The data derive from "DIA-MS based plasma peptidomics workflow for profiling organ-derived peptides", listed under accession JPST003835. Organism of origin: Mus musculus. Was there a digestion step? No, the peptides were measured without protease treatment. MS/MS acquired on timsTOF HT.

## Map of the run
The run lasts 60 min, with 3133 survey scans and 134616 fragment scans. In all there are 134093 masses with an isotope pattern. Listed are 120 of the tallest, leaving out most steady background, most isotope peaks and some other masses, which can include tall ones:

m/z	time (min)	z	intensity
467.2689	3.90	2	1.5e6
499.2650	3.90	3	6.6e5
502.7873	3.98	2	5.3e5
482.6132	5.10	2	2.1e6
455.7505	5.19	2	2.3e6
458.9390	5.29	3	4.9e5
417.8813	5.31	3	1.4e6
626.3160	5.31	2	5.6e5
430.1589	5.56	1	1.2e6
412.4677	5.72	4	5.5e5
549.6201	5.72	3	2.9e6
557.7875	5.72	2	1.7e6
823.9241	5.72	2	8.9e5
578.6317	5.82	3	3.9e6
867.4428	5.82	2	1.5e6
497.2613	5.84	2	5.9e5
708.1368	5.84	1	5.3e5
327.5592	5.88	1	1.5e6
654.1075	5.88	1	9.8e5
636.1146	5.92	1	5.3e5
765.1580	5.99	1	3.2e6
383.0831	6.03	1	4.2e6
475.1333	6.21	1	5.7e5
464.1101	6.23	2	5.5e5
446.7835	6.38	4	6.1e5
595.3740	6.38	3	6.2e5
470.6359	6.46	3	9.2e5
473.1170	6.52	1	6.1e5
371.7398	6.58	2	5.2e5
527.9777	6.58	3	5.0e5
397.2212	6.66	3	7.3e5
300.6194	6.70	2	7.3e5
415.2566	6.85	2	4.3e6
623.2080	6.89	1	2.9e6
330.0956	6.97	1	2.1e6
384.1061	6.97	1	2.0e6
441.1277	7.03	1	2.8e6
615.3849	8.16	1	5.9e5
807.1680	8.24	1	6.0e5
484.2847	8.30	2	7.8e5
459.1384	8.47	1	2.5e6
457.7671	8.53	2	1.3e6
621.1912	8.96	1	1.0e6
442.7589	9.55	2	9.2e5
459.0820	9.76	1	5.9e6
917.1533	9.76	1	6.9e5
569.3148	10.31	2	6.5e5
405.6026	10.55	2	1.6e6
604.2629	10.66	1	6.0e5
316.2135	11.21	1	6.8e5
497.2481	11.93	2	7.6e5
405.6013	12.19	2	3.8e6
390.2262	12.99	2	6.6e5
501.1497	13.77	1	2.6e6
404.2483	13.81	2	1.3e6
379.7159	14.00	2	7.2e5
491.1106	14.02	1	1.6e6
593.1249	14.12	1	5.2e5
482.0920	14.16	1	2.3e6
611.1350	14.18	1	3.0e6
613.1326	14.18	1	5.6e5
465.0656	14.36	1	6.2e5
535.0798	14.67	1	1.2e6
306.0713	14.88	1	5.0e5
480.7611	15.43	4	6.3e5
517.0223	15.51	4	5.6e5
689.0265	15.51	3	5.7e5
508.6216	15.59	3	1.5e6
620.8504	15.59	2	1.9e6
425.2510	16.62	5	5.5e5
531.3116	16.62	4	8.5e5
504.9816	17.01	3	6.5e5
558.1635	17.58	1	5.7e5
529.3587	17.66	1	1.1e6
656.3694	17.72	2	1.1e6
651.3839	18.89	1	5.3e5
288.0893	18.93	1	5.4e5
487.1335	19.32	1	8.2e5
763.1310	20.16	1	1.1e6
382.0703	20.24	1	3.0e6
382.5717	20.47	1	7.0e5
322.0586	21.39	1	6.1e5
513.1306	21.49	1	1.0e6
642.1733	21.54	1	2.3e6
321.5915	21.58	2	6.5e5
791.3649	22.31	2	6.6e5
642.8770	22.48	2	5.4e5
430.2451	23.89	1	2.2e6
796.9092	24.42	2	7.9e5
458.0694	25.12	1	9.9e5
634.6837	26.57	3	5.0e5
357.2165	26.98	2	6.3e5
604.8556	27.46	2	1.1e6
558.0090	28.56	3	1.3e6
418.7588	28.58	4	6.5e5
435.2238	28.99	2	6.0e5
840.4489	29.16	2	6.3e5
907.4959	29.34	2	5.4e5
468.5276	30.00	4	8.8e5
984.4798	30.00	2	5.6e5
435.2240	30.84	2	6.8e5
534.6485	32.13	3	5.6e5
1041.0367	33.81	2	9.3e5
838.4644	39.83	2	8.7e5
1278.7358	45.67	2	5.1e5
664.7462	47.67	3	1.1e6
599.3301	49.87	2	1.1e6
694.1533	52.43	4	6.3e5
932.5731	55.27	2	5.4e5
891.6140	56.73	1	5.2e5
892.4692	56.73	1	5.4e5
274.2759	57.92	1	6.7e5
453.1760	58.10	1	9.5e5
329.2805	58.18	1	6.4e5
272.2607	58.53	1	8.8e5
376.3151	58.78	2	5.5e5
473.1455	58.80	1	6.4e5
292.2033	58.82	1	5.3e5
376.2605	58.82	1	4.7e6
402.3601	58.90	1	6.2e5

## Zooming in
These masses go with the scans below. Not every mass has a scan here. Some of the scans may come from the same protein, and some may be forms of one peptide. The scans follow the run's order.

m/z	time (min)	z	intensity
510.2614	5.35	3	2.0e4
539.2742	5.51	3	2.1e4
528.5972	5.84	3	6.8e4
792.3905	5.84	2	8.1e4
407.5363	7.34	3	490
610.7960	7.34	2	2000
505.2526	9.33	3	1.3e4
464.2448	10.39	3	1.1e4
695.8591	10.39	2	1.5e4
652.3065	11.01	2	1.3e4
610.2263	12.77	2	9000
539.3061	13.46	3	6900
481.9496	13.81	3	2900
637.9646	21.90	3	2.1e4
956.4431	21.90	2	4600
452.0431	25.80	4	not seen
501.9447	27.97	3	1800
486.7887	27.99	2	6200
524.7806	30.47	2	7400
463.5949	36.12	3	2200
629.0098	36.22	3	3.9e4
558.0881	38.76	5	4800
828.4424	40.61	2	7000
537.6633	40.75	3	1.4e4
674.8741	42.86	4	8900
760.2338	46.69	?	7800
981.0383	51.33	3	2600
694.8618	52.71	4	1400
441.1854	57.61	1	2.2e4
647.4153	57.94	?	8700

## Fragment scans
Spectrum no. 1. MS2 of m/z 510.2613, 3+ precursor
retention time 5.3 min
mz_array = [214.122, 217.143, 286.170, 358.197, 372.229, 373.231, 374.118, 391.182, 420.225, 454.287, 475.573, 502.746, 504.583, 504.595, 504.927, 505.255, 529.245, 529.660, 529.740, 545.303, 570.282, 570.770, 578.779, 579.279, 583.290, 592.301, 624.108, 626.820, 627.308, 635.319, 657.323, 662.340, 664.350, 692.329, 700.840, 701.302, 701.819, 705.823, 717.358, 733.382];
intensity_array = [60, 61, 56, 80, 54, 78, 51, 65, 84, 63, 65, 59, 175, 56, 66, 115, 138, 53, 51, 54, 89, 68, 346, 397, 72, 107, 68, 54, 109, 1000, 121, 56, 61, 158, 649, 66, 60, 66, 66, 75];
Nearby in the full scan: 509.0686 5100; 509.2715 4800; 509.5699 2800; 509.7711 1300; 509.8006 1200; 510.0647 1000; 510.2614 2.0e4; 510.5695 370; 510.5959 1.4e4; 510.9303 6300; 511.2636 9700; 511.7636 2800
Proposed peptide: KMIVGNHEDRSRS
Probability: 90%
Runners-up: none
Source protein: Glycerol-3-phosphate acyltransferase 4 (Gpat4, Q8K2C8)
Peak annotations:
m/z 373.23: b(3)
m/z 454.29: b(4)-H2O
m/z 504.58: p-NH3³⁺
m/z 529.25: y(9)²⁺
m/z 578.78: y(10)²⁺
m/z 579.28: y(10)²⁺+i
m/z 635.32: y(11)²⁺
m/z 692.33: y(12)-NH3²⁺
m/z 700.84: y(12)²⁺

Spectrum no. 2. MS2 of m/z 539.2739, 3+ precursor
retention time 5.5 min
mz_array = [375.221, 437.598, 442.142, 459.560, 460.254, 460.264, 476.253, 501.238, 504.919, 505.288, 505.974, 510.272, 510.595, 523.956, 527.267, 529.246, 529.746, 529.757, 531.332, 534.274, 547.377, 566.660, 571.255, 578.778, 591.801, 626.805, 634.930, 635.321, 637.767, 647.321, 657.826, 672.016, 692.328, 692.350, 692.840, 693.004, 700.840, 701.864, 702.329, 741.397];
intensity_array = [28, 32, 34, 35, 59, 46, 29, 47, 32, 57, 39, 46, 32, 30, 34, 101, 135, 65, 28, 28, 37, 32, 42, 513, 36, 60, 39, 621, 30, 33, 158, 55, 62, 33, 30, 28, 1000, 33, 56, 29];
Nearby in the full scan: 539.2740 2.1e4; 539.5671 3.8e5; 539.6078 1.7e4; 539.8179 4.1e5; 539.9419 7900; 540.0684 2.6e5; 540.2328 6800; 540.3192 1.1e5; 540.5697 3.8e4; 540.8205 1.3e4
Relative to scan 1, the neutral mass is about 87.04 Da heavier. Recurring here: that scan's y(9)²⁺, y(10)²⁺, y(11)²⁺ and y(12)²⁺.
Proposed peptide: SKMIVGNHEDRSRS
Probability: 90%
Runners-up: none
Source protein: Glycerol-3-phosphate acyltransferase 4 (Gpat4, Q8K2C8)
Peak annotations:
m/z 460.25: b(4)
m/z 505.29: y(4)
m/z 529.25: y(9)²⁺
m/z 578.78: y(10)²⁺
m/z 626.81: y(11)-NH3²⁺
m/z 635.32: y(11)²⁺
m/z 692.33: y(12)-NH3²⁺
m/z 700.84: y(12)²⁺

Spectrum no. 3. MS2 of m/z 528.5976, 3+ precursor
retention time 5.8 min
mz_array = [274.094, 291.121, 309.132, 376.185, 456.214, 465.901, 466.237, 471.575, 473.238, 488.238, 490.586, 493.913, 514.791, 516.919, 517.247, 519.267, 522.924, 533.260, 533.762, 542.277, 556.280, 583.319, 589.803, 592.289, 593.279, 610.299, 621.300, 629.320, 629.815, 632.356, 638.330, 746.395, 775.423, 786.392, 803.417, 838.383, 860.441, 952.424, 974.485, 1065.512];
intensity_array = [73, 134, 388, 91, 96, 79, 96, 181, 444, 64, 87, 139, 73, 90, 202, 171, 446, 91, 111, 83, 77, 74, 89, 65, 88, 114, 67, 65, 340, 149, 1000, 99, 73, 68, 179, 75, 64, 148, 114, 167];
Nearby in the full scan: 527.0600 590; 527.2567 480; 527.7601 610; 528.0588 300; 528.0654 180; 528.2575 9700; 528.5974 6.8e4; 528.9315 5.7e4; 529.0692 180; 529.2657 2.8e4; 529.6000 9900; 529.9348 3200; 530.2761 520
Proposed peptide: NGHPILNNNHPKND
Probability: 99%
Runners-up: none
Source protein: Ceramide synthase 2 (Cers2, Q924Z4)
Peak annotations:
m/z 291.12: b(3)-H2O
m/z 309.13: b(3)
m/z 376.19: y(3)
m/z 456.21: y(4)-NH3
m/z 471.58: y(12)³⁺
m/z 473.24: y(4)
m/z 490.59: y(13)³⁺
m/z 519.27: b(5)
m/z 522.92: p-NH3³⁺
m/z 533.26: y(9)²⁺
m/z 533.76: y(9)²⁺+i
m/z 556.28: b(10)²⁺
m/z 589.80: y(10)²⁺
m/z 592.29: y(5)-H2O
m/z 610.30: y(5)
m/z 629.32: y(11)-H2O²⁺
m/z 629.82: y(11)-NH3²⁺
m/z 632.36: b(6)
m/z 638.33: y(11)²⁺
m/z 746.40: b(7)
m/z 838.38: y(7)
m/z 860.44: b(8)
m/z 952.42: y(8)
m/z 974.49: b(9)
m/z 1065.51: y(9)

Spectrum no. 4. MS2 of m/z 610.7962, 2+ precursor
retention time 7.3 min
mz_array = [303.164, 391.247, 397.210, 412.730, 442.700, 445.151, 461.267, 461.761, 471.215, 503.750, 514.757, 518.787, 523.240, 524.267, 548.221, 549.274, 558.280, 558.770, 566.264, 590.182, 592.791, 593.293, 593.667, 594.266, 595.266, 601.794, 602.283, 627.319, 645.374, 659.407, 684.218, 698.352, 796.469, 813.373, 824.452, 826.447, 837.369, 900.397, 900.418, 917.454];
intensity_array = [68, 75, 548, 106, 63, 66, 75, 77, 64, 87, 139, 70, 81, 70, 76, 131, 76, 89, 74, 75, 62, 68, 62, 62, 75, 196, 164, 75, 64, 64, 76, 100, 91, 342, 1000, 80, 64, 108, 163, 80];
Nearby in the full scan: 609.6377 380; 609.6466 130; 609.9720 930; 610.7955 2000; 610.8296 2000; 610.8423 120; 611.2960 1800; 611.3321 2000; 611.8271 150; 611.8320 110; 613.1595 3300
Proposed peptide: RHFWADSKSS
Probability: 99%
Runners-up: none
Source protein: Cytochrome b5 type B (Cyb5b, Q9CQX2)
Peak annotations:
m/z 303.16: y(3)-H2O
m/z 471.22: HFW internal
m/z 514.76: b(8)²⁺
m/z 523.24: y(5)
m/z 549.27: b(9)-H2O²⁺
m/z 558.28: b(9)²⁺
m/z 594.27: y(6)
m/z 601.79: p-H2O²⁺
m/z 602.28: p-NH3²⁺
m/z 627.32: b(4)
m/z 698.35: b(5)
m/z 813.37: b(6)
m/z 900.42: b(7)

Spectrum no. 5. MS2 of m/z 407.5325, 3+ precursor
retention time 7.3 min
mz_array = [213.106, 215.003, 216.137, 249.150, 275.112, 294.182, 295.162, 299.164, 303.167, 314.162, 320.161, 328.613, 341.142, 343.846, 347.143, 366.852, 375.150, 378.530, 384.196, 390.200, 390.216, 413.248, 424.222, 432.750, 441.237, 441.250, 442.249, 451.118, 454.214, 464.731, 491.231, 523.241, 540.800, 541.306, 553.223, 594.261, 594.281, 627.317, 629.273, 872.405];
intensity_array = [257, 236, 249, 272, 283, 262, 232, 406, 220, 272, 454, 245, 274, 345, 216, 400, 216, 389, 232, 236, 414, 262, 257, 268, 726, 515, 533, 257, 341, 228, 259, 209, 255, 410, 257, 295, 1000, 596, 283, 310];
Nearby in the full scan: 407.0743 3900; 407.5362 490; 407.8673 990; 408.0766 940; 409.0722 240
Proposed peptide: RHFWADSKSS
Probability: 90%
Runners-up: none
Source protein: Cytochrome b5 type B (Cyb5b, Q9CQX2)
Peak annotations:
m/z 303.17: y(3)-H2O
m/z 314.16: b(4)²⁺
m/z 390.20: y(4)-H2O
m/z 441.24: b(3)
m/z 523.24: y(5)
m/z 594.28: y(6)
m/z 627.32: b(4)

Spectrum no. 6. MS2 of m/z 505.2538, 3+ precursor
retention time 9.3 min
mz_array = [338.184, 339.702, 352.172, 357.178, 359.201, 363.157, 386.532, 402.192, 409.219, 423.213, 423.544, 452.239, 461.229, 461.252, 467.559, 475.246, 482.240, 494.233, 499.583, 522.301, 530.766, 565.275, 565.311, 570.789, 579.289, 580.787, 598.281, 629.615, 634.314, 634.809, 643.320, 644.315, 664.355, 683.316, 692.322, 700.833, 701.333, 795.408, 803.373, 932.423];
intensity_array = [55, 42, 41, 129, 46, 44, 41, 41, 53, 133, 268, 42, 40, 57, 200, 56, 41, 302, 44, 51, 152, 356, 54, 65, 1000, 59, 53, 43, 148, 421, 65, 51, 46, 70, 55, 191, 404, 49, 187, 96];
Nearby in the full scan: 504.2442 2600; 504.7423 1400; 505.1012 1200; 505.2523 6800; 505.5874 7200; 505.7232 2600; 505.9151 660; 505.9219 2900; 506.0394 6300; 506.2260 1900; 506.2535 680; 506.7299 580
Proposed peptide: IDQPKETHAFGRD
Probability: 99%
Runners-up: none
Source protein: Ester hydrolase C11orf54 homolog (Q91V76)
Peak annotations:
m/z 357.18: b(3)
m/z 386.53: y(10)³⁺
m/z 402.19: y(7)²⁺
m/z 467.56: y(12)³⁺
m/z 475.25: b(8)²⁺
m/z 494.23: y(4)
m/z 499.58: p-NH3³⁺
m/z 530.77: y(9)²⁺
m/z 565.28: y(5)
m/z 579.29: y(10)²⁺
m/z 634.31: y(11)-H2O²⁺
m/z 634.81: y(11)-NH3²⁺
m/z 643.32: y(11)²⁺
m/z 692.32: y(12)-NH3²⁺
m/z 700.83: y(12)²⁺
m/z 803.37: y(7)
m/z 932.42: y(8)

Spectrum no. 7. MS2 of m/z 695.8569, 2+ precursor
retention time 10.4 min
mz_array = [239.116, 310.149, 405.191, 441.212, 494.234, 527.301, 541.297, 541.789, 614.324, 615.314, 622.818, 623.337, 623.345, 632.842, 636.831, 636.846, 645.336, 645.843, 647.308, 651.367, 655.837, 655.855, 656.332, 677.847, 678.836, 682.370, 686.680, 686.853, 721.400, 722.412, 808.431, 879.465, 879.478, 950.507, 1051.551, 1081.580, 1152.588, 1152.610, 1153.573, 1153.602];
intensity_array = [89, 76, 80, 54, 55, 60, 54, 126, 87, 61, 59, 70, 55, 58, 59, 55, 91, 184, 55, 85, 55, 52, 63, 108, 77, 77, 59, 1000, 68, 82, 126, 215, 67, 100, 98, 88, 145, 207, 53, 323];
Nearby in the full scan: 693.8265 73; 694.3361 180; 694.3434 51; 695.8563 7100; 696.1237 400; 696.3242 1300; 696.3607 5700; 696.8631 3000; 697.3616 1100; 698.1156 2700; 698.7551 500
Proposed peptide: THTTAASARALYQ
Probability: 99%
Runners-up: none
Source protein: Phenylalanine--tRNA ligase alpha subunit (Farsa, Q8C0C7)
Peak annotations:
m/z 239.12: b(2)
m/z 441.21: b(4)
m/z 494.23: b(5)-H2O
m/z 541.30: b(11)²⁺
m/z 622.82: b(12)²⁺
m/z 636.83: y(12)-NH3²⁺
m/z 645.34: y(12)²⁺
m/z 686.85: p-H2O²⁺
m/z 721.40: y(6)
m/z 808.43: y(7)
m/z 879.47: y(8)
m/z 950.51: y(9)
m/z 1051.55: y(10)
m/z 1081.58: b(11)
m/z 1152.61: y(11)

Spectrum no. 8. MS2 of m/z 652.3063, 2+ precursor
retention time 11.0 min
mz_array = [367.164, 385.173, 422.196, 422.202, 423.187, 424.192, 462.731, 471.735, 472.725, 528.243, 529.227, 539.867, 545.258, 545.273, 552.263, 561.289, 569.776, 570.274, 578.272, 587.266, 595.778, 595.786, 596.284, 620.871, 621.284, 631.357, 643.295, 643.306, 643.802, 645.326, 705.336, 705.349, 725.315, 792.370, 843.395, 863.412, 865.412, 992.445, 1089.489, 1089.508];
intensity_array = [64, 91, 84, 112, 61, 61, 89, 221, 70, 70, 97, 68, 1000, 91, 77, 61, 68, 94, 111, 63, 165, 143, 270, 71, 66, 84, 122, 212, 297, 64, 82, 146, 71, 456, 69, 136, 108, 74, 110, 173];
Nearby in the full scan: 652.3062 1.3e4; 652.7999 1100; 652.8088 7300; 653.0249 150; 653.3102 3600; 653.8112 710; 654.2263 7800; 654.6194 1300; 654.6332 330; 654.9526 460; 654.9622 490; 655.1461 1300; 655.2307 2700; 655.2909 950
Proposed peptide: [+42.0106]-ATPEASGSGEKVE
Probability: 99%
Runners-up: none
Source protein: Cytochrome b5 type B (Cyb5b, Q9CQX2)
Peak annotations:
m/z 385.17: PEAS internal
m/z 423.19: b(4)-H2O
m/z 529.23: PEASGS internal
m/z 545.26: y(11)²⁺
m/z 561.29: y(5)
m/z 569.78: b(12)-H2O²⁺
m/z 570.27: b(12)-NH3²⁺
m/z 587.27: y(12)-NH3²⁺
m/z 595.78: y(12)²⁺
m/z 643.30: p-H2O²⁺
m/z 643.80: p-NH3²⁺
m/z 705.34: y(7)
m/z 725.32: b(8)-H2O
m/z 792.37: y(8)
m/z 863.41: y(9)
m/z 992.45: y(10)
m/z 1089.51: y(11)

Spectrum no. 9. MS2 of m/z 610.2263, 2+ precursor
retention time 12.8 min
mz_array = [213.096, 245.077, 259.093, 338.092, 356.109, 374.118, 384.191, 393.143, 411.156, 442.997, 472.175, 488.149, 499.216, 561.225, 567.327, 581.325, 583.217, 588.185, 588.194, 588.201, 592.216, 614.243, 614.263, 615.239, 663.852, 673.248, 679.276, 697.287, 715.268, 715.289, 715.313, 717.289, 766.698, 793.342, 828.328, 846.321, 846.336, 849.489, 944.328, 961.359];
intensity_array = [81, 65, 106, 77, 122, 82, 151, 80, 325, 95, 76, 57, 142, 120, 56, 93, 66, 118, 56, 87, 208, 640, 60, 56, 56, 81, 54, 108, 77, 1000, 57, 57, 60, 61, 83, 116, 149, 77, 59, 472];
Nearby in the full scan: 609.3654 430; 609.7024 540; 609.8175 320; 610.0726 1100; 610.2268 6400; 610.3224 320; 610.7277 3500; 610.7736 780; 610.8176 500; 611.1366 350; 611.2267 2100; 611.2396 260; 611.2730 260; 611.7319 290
Proposed peptide: EEDMTDDLDH
Probability: 99%
Runners-up: none
Source protein: Glycine N-acyltransferase-like protein Keg1 (Keg1, Q9DCY0)
Peak annotations:
m/z 245.08: ED internal
m/z 259.09: b(2)
m/z 356.11: b(3)-H2O
m/z 374.12: b(3)
m/z 384.19: y(3)
m/z 472.18: y(8)-H2O²⁺
m/z 499.22: y(4)
m/z 588.19: b(5)-H2O
m/z 614.24: y(5)
m/z 697.29: y(6)-H2O
m/z 715.29: y(6)
m/z 828.33: y(7)-H2O
m/z 846.34: y(7)
m/z 961.36: y(8)

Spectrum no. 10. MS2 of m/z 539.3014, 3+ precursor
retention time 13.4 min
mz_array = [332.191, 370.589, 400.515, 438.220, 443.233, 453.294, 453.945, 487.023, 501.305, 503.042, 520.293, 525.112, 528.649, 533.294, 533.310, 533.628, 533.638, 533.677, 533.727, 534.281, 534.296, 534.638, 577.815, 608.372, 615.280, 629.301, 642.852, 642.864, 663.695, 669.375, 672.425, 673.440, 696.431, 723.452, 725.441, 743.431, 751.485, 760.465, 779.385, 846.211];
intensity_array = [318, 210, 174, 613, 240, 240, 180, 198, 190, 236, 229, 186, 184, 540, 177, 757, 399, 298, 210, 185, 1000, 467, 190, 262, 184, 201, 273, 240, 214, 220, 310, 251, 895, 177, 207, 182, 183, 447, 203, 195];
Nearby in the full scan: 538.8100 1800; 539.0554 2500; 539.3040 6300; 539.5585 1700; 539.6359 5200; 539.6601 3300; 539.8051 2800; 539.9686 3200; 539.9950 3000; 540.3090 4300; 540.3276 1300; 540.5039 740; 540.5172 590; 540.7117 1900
Proposed peptide: QTAKKLAPSLMDAKN
Probability: 60%
Runners-up: none
Source protein: Glycine N-acyltransferase-like protein Keg1 (Keg1, Q9DCY0), if the peptide is right
Peak annotations:
m/z 332.19: y(3)
m/z 438.22: y(8)²⁺
m/z 533.29: p-H2O³⁺
m/z 533.63: p-NH3³⁺
m/z 615.28: PSLMDA internal
m/z 642.85: b(12)²⁺
m/z 669.38: b(13)-H2O²⁺
m/z 723.45: b(7)-H2O

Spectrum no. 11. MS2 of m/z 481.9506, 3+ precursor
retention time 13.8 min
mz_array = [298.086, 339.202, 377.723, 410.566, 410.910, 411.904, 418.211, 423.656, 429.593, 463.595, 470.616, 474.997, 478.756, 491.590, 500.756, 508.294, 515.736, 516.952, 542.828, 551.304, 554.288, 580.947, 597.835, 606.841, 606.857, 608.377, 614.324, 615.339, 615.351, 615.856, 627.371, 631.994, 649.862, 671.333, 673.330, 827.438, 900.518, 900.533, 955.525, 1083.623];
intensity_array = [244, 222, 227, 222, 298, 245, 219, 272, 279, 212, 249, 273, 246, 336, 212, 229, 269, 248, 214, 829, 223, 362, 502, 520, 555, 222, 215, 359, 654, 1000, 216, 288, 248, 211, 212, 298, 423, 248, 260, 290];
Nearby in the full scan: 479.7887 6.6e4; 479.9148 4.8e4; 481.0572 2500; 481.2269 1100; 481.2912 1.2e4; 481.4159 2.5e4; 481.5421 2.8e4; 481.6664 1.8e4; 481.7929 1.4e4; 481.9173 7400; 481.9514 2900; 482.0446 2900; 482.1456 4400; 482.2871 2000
Proposed peptide: TIKSNLDRALGKQ
Probability: 90%
Runners-up: none
Source protein: Isocitrate dehydrogenase [NADP], mitochondrial (Idh2, P54071)
Peak annotations:
m/z 551.30: y(10)²⁺
m/z 606.84: y(11)-NH3²⁺
m/z 615.35: y(11)²⁺
m/z 900.53: y(8)

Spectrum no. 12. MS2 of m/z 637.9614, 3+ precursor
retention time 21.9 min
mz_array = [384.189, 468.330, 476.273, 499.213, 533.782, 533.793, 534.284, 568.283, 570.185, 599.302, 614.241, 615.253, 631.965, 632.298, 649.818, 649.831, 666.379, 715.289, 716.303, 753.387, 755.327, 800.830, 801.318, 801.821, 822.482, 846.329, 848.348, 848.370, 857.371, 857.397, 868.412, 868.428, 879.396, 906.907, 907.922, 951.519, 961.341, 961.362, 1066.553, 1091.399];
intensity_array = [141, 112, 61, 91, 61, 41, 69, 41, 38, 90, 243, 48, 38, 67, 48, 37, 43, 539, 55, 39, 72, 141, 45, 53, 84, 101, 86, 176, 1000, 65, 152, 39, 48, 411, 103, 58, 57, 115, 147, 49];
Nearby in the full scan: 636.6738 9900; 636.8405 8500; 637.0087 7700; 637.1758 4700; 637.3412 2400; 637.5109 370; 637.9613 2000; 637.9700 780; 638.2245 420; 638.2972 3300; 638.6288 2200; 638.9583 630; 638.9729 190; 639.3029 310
Against scan 9, this peptide measures about 692.42 Da heavier. Shared peaks include scan 9's y(3), y(4), y(5), y(6), y(7) and y(8). Shifted by that mass: that scan's b(2) to 951.52 (b(8) here), b(3) to 1066.55 (b(9) here).
Proposed peptide: VVIRPQEEDMTDDLDH
Probability: 99%
Runners-up: none
Source protein: Glycine N-acyltransferase-like protein Keg1 (Keg1, Q9DCY0)
Peak annotations:
m/z 384.19: y(3)
m/z 468.33: b(4)
m/z 476.27: b(8)²⁺
m/z 499.21: y(4)
m/z 533.78: b(9)²⁺
m/z 534.28: b(9)²⁺+i
m/z 599.30: b(10)²⁺
m/z 614.24: y(5)
m/z 631.97: p-H2O³⁺
m/z 632.30: p-NH3³⁺
m/z 649.82: b(11)²⁺
m/z 715.29: y(6)
m/z 800.83: y(13)²⁺
m/z 822.48: b(7)
m/z 846.33: y(7)
m/z 848.37: y(14)-H2O²⁺
m/z 857.37: y(14)²⁺
m/z 906.91: y(15)²⁺
m/z 951.52: b(8)
m/z 961.36: y(8)
m/z 1066.55: b(9)

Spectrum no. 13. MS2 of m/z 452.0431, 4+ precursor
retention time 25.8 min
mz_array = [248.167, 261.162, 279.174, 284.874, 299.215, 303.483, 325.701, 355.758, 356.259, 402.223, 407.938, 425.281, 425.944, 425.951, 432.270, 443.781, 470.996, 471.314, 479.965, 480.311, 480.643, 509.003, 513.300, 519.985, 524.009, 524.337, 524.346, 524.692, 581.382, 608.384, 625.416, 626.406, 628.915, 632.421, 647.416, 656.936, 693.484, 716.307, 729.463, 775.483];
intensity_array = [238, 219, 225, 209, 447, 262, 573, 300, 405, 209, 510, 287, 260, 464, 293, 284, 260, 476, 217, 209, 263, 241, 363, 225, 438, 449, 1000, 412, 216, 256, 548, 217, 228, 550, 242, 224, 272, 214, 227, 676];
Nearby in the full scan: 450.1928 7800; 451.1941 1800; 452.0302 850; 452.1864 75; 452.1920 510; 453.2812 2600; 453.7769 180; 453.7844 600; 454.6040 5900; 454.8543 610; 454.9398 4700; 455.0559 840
Proposed peptide: no reliable match

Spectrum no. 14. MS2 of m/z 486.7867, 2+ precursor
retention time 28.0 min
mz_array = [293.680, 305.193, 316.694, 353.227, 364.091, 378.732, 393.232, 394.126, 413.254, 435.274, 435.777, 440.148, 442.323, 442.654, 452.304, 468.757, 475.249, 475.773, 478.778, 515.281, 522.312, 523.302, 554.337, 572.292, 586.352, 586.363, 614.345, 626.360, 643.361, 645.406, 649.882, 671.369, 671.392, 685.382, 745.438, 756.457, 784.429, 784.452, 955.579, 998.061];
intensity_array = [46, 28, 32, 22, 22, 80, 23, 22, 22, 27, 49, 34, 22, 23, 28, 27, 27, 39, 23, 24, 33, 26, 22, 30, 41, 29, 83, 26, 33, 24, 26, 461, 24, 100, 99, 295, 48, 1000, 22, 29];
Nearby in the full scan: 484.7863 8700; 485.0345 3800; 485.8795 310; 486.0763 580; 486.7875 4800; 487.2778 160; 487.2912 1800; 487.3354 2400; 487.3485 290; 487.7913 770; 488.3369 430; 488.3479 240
Proposed peptide: VQRMVGLLG
Probability: 99%
Runners-up: none
Source protein: Glycine N-acyltransferase-like protein Keg1 (Keg1, Q9DCY0)
Peak annotations:
m/z 515.28: b(4)
m/z 586.35: a(5)
m/z 614.35: b(5)
m/z 671.37: b(6)
m/z 745.44: y(7)
m/z 756.46: a(7)
m/z 784.45: b(7)

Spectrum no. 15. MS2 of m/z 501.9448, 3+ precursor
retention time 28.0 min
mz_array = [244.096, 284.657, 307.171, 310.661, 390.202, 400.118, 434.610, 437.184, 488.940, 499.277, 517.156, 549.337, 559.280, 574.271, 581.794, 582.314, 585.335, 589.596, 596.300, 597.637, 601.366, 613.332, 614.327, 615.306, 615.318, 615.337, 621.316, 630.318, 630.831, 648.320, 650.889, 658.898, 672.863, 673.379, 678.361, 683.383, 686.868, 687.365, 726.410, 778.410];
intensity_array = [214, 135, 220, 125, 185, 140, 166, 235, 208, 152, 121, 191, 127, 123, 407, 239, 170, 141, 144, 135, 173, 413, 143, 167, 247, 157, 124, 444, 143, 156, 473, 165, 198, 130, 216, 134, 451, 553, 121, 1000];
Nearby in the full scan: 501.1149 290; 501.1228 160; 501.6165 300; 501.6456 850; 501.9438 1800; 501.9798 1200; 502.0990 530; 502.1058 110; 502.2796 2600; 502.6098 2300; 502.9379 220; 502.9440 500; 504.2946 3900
Proposed peptide: KQLNELPDHSPLL
Probability: 90%
Runners-up: none
Source protein: Alpha-tocopherol transfer protein (Ttpa, Q8BWP5)
Peak annotations:
m/z 307.17: b(5)²⁺
m/z 559.28: y(10)-NH3²⁺
m/z 581.79: b(10)²⁺
m/z 585.34: a(5)
m/z 596.30: b(5)-NH3
m/z 613.33: b(5)
m/z 615.34: y(11)-H2O²⁺
m/z 621.32: b(11)-H2O²⁺
m/z 630.32: b(11)²⁺
m/z 678.36: b(12)-NH3²⁺
m/z 686.87: b(12)²⁺
m/z 687.37: b(12)²⁺+i
m/z 726.41: b(6)
m/z 778.41: y(7)

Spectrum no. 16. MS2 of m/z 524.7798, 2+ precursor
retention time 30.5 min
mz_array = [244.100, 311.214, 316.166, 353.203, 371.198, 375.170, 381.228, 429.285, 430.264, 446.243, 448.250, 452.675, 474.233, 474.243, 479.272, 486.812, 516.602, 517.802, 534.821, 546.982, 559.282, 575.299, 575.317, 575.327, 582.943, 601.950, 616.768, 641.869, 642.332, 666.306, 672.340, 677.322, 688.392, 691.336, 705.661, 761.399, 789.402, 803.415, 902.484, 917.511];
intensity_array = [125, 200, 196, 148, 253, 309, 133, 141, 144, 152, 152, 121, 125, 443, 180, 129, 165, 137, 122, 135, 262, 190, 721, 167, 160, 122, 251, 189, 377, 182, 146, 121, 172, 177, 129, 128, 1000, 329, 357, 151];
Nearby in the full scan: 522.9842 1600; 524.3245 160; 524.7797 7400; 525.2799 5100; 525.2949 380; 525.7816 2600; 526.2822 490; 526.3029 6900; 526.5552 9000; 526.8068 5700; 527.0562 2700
Proposed peptide: MKDVPAFLQ
Probability: 98%
Runners-up: none
Source protein: 26S proteasome non-ATPase regulatory subunit 13 (Psmd13, Q9WVJ2)
Peak annotations:
m/z 316.17: PAF internal
m/z 375.17: b(3)
m/z 446.24: a(4)
m/z 474.24: b(4)
m/z 575.32: y(5)
m/z 642.33: b(6)
m/z 761.40: a(7)
m/z 789.40: b(7)
m/z 902.48: b(8)
m/z 917.51: y(8)

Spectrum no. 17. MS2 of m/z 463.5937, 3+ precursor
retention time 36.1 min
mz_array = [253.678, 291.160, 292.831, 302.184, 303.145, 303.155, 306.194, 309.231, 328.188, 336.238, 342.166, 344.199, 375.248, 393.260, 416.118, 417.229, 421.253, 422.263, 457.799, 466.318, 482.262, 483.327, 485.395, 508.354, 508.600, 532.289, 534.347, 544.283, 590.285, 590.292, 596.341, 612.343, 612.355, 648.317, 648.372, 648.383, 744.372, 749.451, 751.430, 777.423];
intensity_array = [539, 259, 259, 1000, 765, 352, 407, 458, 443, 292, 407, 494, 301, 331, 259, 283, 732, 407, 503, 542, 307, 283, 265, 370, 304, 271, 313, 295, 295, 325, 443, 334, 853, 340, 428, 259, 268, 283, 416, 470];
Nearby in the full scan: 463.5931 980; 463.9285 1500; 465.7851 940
Proposed peptide: GIHLINEPVIFH
Probability: 90%
Runners-up: none
Source protein: Alpha-tocopherol transfer protein (Ttpa, Q8BWP5)
Peak annotations:
m/z 303.15: y(2)
m/z 393.26: a(4)
m/z 421.25: b(4)
m/z 534.35: b(5)
m/z 612.36: y(5)
m/z 648.38: b(6)
m/z 777.42: b(7)

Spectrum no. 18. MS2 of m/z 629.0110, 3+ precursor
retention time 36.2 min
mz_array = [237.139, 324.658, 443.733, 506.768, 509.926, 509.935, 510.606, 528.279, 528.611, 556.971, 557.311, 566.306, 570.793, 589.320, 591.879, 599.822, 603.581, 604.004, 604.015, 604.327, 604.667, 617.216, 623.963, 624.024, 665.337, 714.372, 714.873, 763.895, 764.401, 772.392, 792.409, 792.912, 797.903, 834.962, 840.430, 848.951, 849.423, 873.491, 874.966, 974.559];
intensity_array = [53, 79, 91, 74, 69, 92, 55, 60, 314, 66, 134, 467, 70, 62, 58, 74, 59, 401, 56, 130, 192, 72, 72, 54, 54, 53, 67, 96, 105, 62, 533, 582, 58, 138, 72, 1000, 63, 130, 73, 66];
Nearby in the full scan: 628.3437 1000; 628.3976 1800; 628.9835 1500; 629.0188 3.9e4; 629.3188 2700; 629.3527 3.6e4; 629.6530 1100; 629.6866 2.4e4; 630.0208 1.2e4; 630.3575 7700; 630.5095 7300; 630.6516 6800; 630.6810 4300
Proposed peptide: HVDKANFTVQRMVGLLG
Probability: 99%
Runners-up: none
Source protein: Glycine N-acyltransferase-like protein Keg1 (Keg1, Q9DCY0)
Peak annotations:
m/z 237.14: b(2)
m/z 324.66: b(6)-NH3²⁺
m/z 506.77: b(9)²⁺
m/z 570.79: b(10)²⁺
m/z 665.34: b(6)
m/z 714.37: b(12)²⁺
m/z 714.87: b(12)²⁺+i
m/z 763.90: b(13)²⁺
m/z 764.40: b(13)²⁺+i
m/z 792.41: b(14)²⁺
m/z 792.91: b(14)²⁺+i
m/z 840.43: b(15)-NH3²⁺
m/z 848.95: b(15)²⁺
m/z 873.49: y(8)

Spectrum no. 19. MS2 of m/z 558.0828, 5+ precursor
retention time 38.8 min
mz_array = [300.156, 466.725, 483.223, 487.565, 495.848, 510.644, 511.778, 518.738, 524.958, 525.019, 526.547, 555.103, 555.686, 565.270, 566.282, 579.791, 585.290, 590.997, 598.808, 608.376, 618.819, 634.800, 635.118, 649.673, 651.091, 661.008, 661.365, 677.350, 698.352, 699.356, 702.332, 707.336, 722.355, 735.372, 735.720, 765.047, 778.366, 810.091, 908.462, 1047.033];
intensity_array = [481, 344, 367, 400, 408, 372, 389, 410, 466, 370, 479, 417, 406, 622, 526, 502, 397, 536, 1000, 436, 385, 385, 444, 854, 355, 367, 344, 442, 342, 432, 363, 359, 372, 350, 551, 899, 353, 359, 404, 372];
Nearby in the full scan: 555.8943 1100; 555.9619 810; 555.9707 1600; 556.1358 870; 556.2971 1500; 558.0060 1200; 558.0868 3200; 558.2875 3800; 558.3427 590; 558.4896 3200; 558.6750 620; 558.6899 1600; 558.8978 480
Proposed peptide: YFSPAQFLYRIDQPKETHAFGRD
Probability: 60%
Runners-up: none
Source protein: Ester hydrolase C11orf54 homolog (Q91V76), if the peptide is right
Peak annotations:
m/z 565.27: y(5)
m/z 634.80: y(11)-NH3²⁺
m/z 698.35: y(17)³⁺
m/z 702.33: y(6)
m/z 765.05: b(19)³⁺
m/z 1047.03: y(17)²⁺

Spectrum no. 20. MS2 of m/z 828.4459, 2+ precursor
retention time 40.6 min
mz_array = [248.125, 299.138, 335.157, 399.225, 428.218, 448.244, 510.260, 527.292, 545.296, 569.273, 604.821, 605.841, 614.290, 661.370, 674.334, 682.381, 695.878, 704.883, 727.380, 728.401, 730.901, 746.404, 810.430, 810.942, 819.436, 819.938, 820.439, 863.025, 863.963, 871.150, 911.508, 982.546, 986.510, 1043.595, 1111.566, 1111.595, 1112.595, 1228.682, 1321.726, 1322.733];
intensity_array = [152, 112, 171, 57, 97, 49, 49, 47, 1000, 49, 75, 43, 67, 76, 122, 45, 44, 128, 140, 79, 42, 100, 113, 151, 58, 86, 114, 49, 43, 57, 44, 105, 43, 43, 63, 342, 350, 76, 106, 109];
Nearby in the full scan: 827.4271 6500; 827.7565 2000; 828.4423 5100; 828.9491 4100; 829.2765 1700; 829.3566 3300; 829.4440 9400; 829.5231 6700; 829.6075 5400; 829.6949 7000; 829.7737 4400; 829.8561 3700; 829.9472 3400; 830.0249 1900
Proposed peptide: AEGGLWLRVEPLSTQ
Probability: 99%
Runners-up: none
Source protein: Cytochrome P450 CYP4F15 (Cyp4f15, Q99N18)
Peak annotations:
m/z 248.13: y(2)
m/z 335.16: y(3)
m/z 399.23: PLST internal
m/z 428.22: b(5)
m/z 448.24: y(4)
m/z 527.29: y(5)-H2O
m/z 545.30: y(5)
m/z 604.82: b(11)²⁺
m/z 605.84: y(10)-H2O²⁺
m/z 614.29: b(6)
m/z 661.37: b(12)²⁺
m/z 674.33: y(6)
m/z 695.88: b(13)-H2O²⁺
m/z 704.88: b(13)²⁺
m/z 727.38: b(7)
m/z 728.40: y(13)²⁺
m/z 746.40: b(14)-H2O²⁺
m/z 819.44: p-H2O²⁺
m/z 819.94: p-NH3²⁺
m/z 820.44: p-NH3²⁺+i
m/z 911.51: y(8)-H2O
m/z 982.55: b(9)
m/z 1111.60: b(10)
m/z 1112.60: b(10)+i
m/z 1228.68: y(10)
m/z 1321.73: b(12)
m/z 1322.73: b(12)+i

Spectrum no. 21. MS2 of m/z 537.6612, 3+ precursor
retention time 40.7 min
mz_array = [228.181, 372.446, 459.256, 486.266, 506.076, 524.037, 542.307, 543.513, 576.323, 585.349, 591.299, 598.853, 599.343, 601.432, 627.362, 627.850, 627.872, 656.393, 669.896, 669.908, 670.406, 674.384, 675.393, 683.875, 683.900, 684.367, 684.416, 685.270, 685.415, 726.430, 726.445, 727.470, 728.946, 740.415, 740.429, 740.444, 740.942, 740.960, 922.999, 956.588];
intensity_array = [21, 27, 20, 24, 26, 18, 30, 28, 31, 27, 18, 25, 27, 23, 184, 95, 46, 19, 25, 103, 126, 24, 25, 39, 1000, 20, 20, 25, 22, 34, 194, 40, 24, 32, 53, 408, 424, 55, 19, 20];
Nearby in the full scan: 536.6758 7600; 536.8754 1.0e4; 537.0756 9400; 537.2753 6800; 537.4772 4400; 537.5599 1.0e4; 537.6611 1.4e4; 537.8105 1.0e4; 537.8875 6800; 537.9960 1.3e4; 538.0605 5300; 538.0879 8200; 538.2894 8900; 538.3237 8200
Proposed peptide: SRLGALGGSRAGLGLLL
Probability: 99%
Runners-up: none
Source protein: Regulator of microtubule dynamics protein 3 (Rmdn3, Q3UJU9)
Peak annotations:
m/z 542.31: b(12)²⁺
m/z 598.85: b(13)²⁺
m/z 627.36: b(14)²⁺
m/z 627.87: y(14)²⁺
m/z 675.39: b(15)-NH3²⁺
m/z 683.90: b(15)²⁺
m/z 684.42: y(15)²⁺
m/z 740.44: b(16)²⁺
m/z 740.94: b(16)²⁺+i
m/z 956.59: y(10)

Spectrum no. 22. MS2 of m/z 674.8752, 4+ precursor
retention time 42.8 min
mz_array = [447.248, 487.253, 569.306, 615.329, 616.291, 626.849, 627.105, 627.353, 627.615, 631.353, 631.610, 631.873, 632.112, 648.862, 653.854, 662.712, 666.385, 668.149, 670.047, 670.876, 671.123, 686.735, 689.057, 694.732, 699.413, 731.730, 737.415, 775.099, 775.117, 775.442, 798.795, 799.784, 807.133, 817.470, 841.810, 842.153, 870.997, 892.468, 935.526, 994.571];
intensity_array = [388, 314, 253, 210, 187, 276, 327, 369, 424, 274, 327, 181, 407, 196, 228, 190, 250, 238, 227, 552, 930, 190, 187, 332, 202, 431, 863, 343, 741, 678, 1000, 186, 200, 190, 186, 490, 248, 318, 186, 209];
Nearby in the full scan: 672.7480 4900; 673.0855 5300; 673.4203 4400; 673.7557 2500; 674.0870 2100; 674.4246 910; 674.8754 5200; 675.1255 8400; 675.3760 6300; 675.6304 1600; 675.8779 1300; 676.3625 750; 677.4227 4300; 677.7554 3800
Proposed peptide: SSQALQVLENSLRKHLPESLKVYG
Probability: 90%
Runners-up: none
Source protein: Glycine N-acyltransferase-like protein Keg1 (Keg1, Q9DCY0)
Peak annotations:
m/z 487.25: b(5)
m/z 626.85: y(11)-H2O²⁺
m/z 627.35: y(11)-NH3²⁺
m/z 666.39: y(6)
m/z 694.73: y(18)³⁺
m/z 737.42: y(19)³⁺
m/z 775.12: y(20)³⁺
m/z 798.80: y(21)³⁺
m/z 871.00: y(15)²⁺
m/z 892.47: y(8)
m/z 935.53: y(16)²⁺

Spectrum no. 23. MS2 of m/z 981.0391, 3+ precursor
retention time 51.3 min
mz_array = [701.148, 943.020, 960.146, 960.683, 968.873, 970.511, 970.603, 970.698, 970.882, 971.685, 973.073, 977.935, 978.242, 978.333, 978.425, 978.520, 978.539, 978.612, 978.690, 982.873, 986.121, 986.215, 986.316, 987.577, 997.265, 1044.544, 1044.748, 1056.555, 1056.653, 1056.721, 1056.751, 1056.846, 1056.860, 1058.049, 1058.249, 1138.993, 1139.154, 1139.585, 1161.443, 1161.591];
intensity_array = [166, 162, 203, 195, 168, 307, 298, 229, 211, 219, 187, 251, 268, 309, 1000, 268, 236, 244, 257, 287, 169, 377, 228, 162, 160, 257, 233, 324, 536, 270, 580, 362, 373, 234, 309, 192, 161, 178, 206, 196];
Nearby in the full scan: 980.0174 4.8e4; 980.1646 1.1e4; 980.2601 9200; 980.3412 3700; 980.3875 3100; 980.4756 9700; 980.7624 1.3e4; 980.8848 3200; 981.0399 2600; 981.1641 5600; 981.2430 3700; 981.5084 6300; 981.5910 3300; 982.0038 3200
Proposed peptide: no peptide assigned

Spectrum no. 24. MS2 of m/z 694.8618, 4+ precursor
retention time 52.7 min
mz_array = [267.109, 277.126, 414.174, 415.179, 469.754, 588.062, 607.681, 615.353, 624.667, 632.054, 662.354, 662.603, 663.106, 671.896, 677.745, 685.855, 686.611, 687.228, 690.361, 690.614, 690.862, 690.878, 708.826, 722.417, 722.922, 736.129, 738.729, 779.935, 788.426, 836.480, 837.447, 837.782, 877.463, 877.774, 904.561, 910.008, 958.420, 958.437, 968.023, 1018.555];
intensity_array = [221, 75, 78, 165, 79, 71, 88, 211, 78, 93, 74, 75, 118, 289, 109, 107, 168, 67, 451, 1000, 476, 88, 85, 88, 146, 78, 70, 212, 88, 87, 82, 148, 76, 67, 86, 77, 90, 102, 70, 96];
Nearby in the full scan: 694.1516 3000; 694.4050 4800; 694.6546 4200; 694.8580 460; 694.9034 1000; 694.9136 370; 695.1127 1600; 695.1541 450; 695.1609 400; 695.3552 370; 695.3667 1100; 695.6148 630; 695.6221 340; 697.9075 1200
Proposed peptide: EHFLNTTDFLDTIKSNLDRALGKQ
Probability: 90%
Runners-up: none
Source protein: Isocitrate dehydrogenase [NADP], mitochondrial (Idh2, P54071)
Peak annotations:
m/z 267.11: b(2)
m/z 414.17: b(3)
m/z 615.35: y(11)²⁺
m/z 662.60: y(23)⁴⁺
m/z 671.90: y(12)²⁺
m/z 690.36: p-H2O⁴⁺
m/z 690.61: p-NH3⁴⁺
m/z 690.86: p-NH3⁴⁺+i
m/z 708.83: b(12)-H2O²⁺
m/z 722.42: y(13)²⁺
m/z 722.92: y(13)²⁺+i
m/z 779.94: y(14)²⁺
m/z 788.43: y(21)³⁺
m/z 836.48: y(15)²⁺
m/z 837.45: y(22)³⁺
m/z 837.78: y(22)³⁺+i
m/z 877.46: b(23)³⁺
m/z 910.01: y(16)²⁺
m/z 958.42: b(8)

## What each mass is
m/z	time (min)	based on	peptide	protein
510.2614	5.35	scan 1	KMIVGNHEDRSRS	Gpat4
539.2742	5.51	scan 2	SKMIVGNHEDRSRS	Gpat4
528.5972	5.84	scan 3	NGHPILNNNHPKND	Cers2
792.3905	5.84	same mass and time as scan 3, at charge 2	NGHPILNNNHPKND	Cers2
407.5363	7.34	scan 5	RHFWADSKSS	Cyb5b
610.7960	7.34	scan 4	RHFWADSKSS	Cyb5b
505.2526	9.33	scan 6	IDQPKETHAFGRD	Ester hydrolase C11orf54 homolog (Q91V76)
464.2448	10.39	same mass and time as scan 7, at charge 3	THTTAASARALYQ	Farsa
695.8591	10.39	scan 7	THTTAASARALYQ	Farsa
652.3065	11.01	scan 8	[+42.0106]-ATPEASGSGEKVE	Cyb5b
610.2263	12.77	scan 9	EEDMTDDLDH	Keg1
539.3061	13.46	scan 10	QTAKKLAPSLMDAKN (uncertain)	Keg1, if the peptide is right
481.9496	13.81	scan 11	TIKSNLDRALGKQ	Idh2
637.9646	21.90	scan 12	VVIRPQEEDMTDDLDH	Keg1
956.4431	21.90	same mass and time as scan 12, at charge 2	VVIRPQEEDMTDDLDH	Keg1
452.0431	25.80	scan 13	not assigned	-
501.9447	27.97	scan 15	KQLNELPDHSPLL	Ttpa
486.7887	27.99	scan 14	VQRMVGLLG	Keg1
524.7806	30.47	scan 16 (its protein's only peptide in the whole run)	MKDVPAFLQ	Psmd13 (rests on one peptide)
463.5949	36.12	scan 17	GIHLINEPVIFH	Ttpa
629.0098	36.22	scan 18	HVDKANFTVQRMVGLLG	Keg1
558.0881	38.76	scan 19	YFSPAQFLYRIDQPKETHAFGRD (uncertain)	Ester hydrolase C11orf54 homolog (Q91V76), if the peptide is right
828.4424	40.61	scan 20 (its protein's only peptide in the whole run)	AEGGLWLRVEPLSTQ	Cyp4f15 (rests on one peptide)
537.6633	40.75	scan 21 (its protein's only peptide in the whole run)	SRLGALGGSRAGLGLLL	Rmdn3 (rests on one peptide)
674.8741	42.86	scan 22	SSQALQVLENSLRKHLPESLKVYG	Keg1
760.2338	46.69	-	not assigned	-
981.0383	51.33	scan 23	not assigned	-
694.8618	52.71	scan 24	EHFLNTTDFLDTIKSNLDRALGKQ	Idh2
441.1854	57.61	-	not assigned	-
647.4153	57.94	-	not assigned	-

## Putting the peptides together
- Scans 1 and 2: 2 peptides of Glycerol-3-phosphate acyltransferase 4 (Gpat4, Q8K2C8). These scans cover residues 443-456 of its 456 residues.
- Scans 4, 5 and 8: 2 peptides of Cytochrome b5 type B (Cyb5b, Q9CQX2). These scans cover residues 2-14 and 137-146 of its 146 residues.
- Scans 9, 12, 14, 18 and 22: 5 peptides of Glycine N-acyltransferase-like protein Keg1 (Keg1, Q9DCY0). These scans cover residues 6-29, 55-70 and 263-279 of its 295 residues. Scan 10 may belong here too.
- Scans 11 and 24: 2 peptides of Isocitrate dehydrogenase [NADP], mitochondrial (Idh2, P54071). These scans cover residues 429-452 of its 452 residues.
- Scans 15 and 17: 2 peptides of Alpha-tocopherol transfer protein (Ttpa, Q8BWP5). These scans cover residues 12-24 and 193-204 of its 278 residues.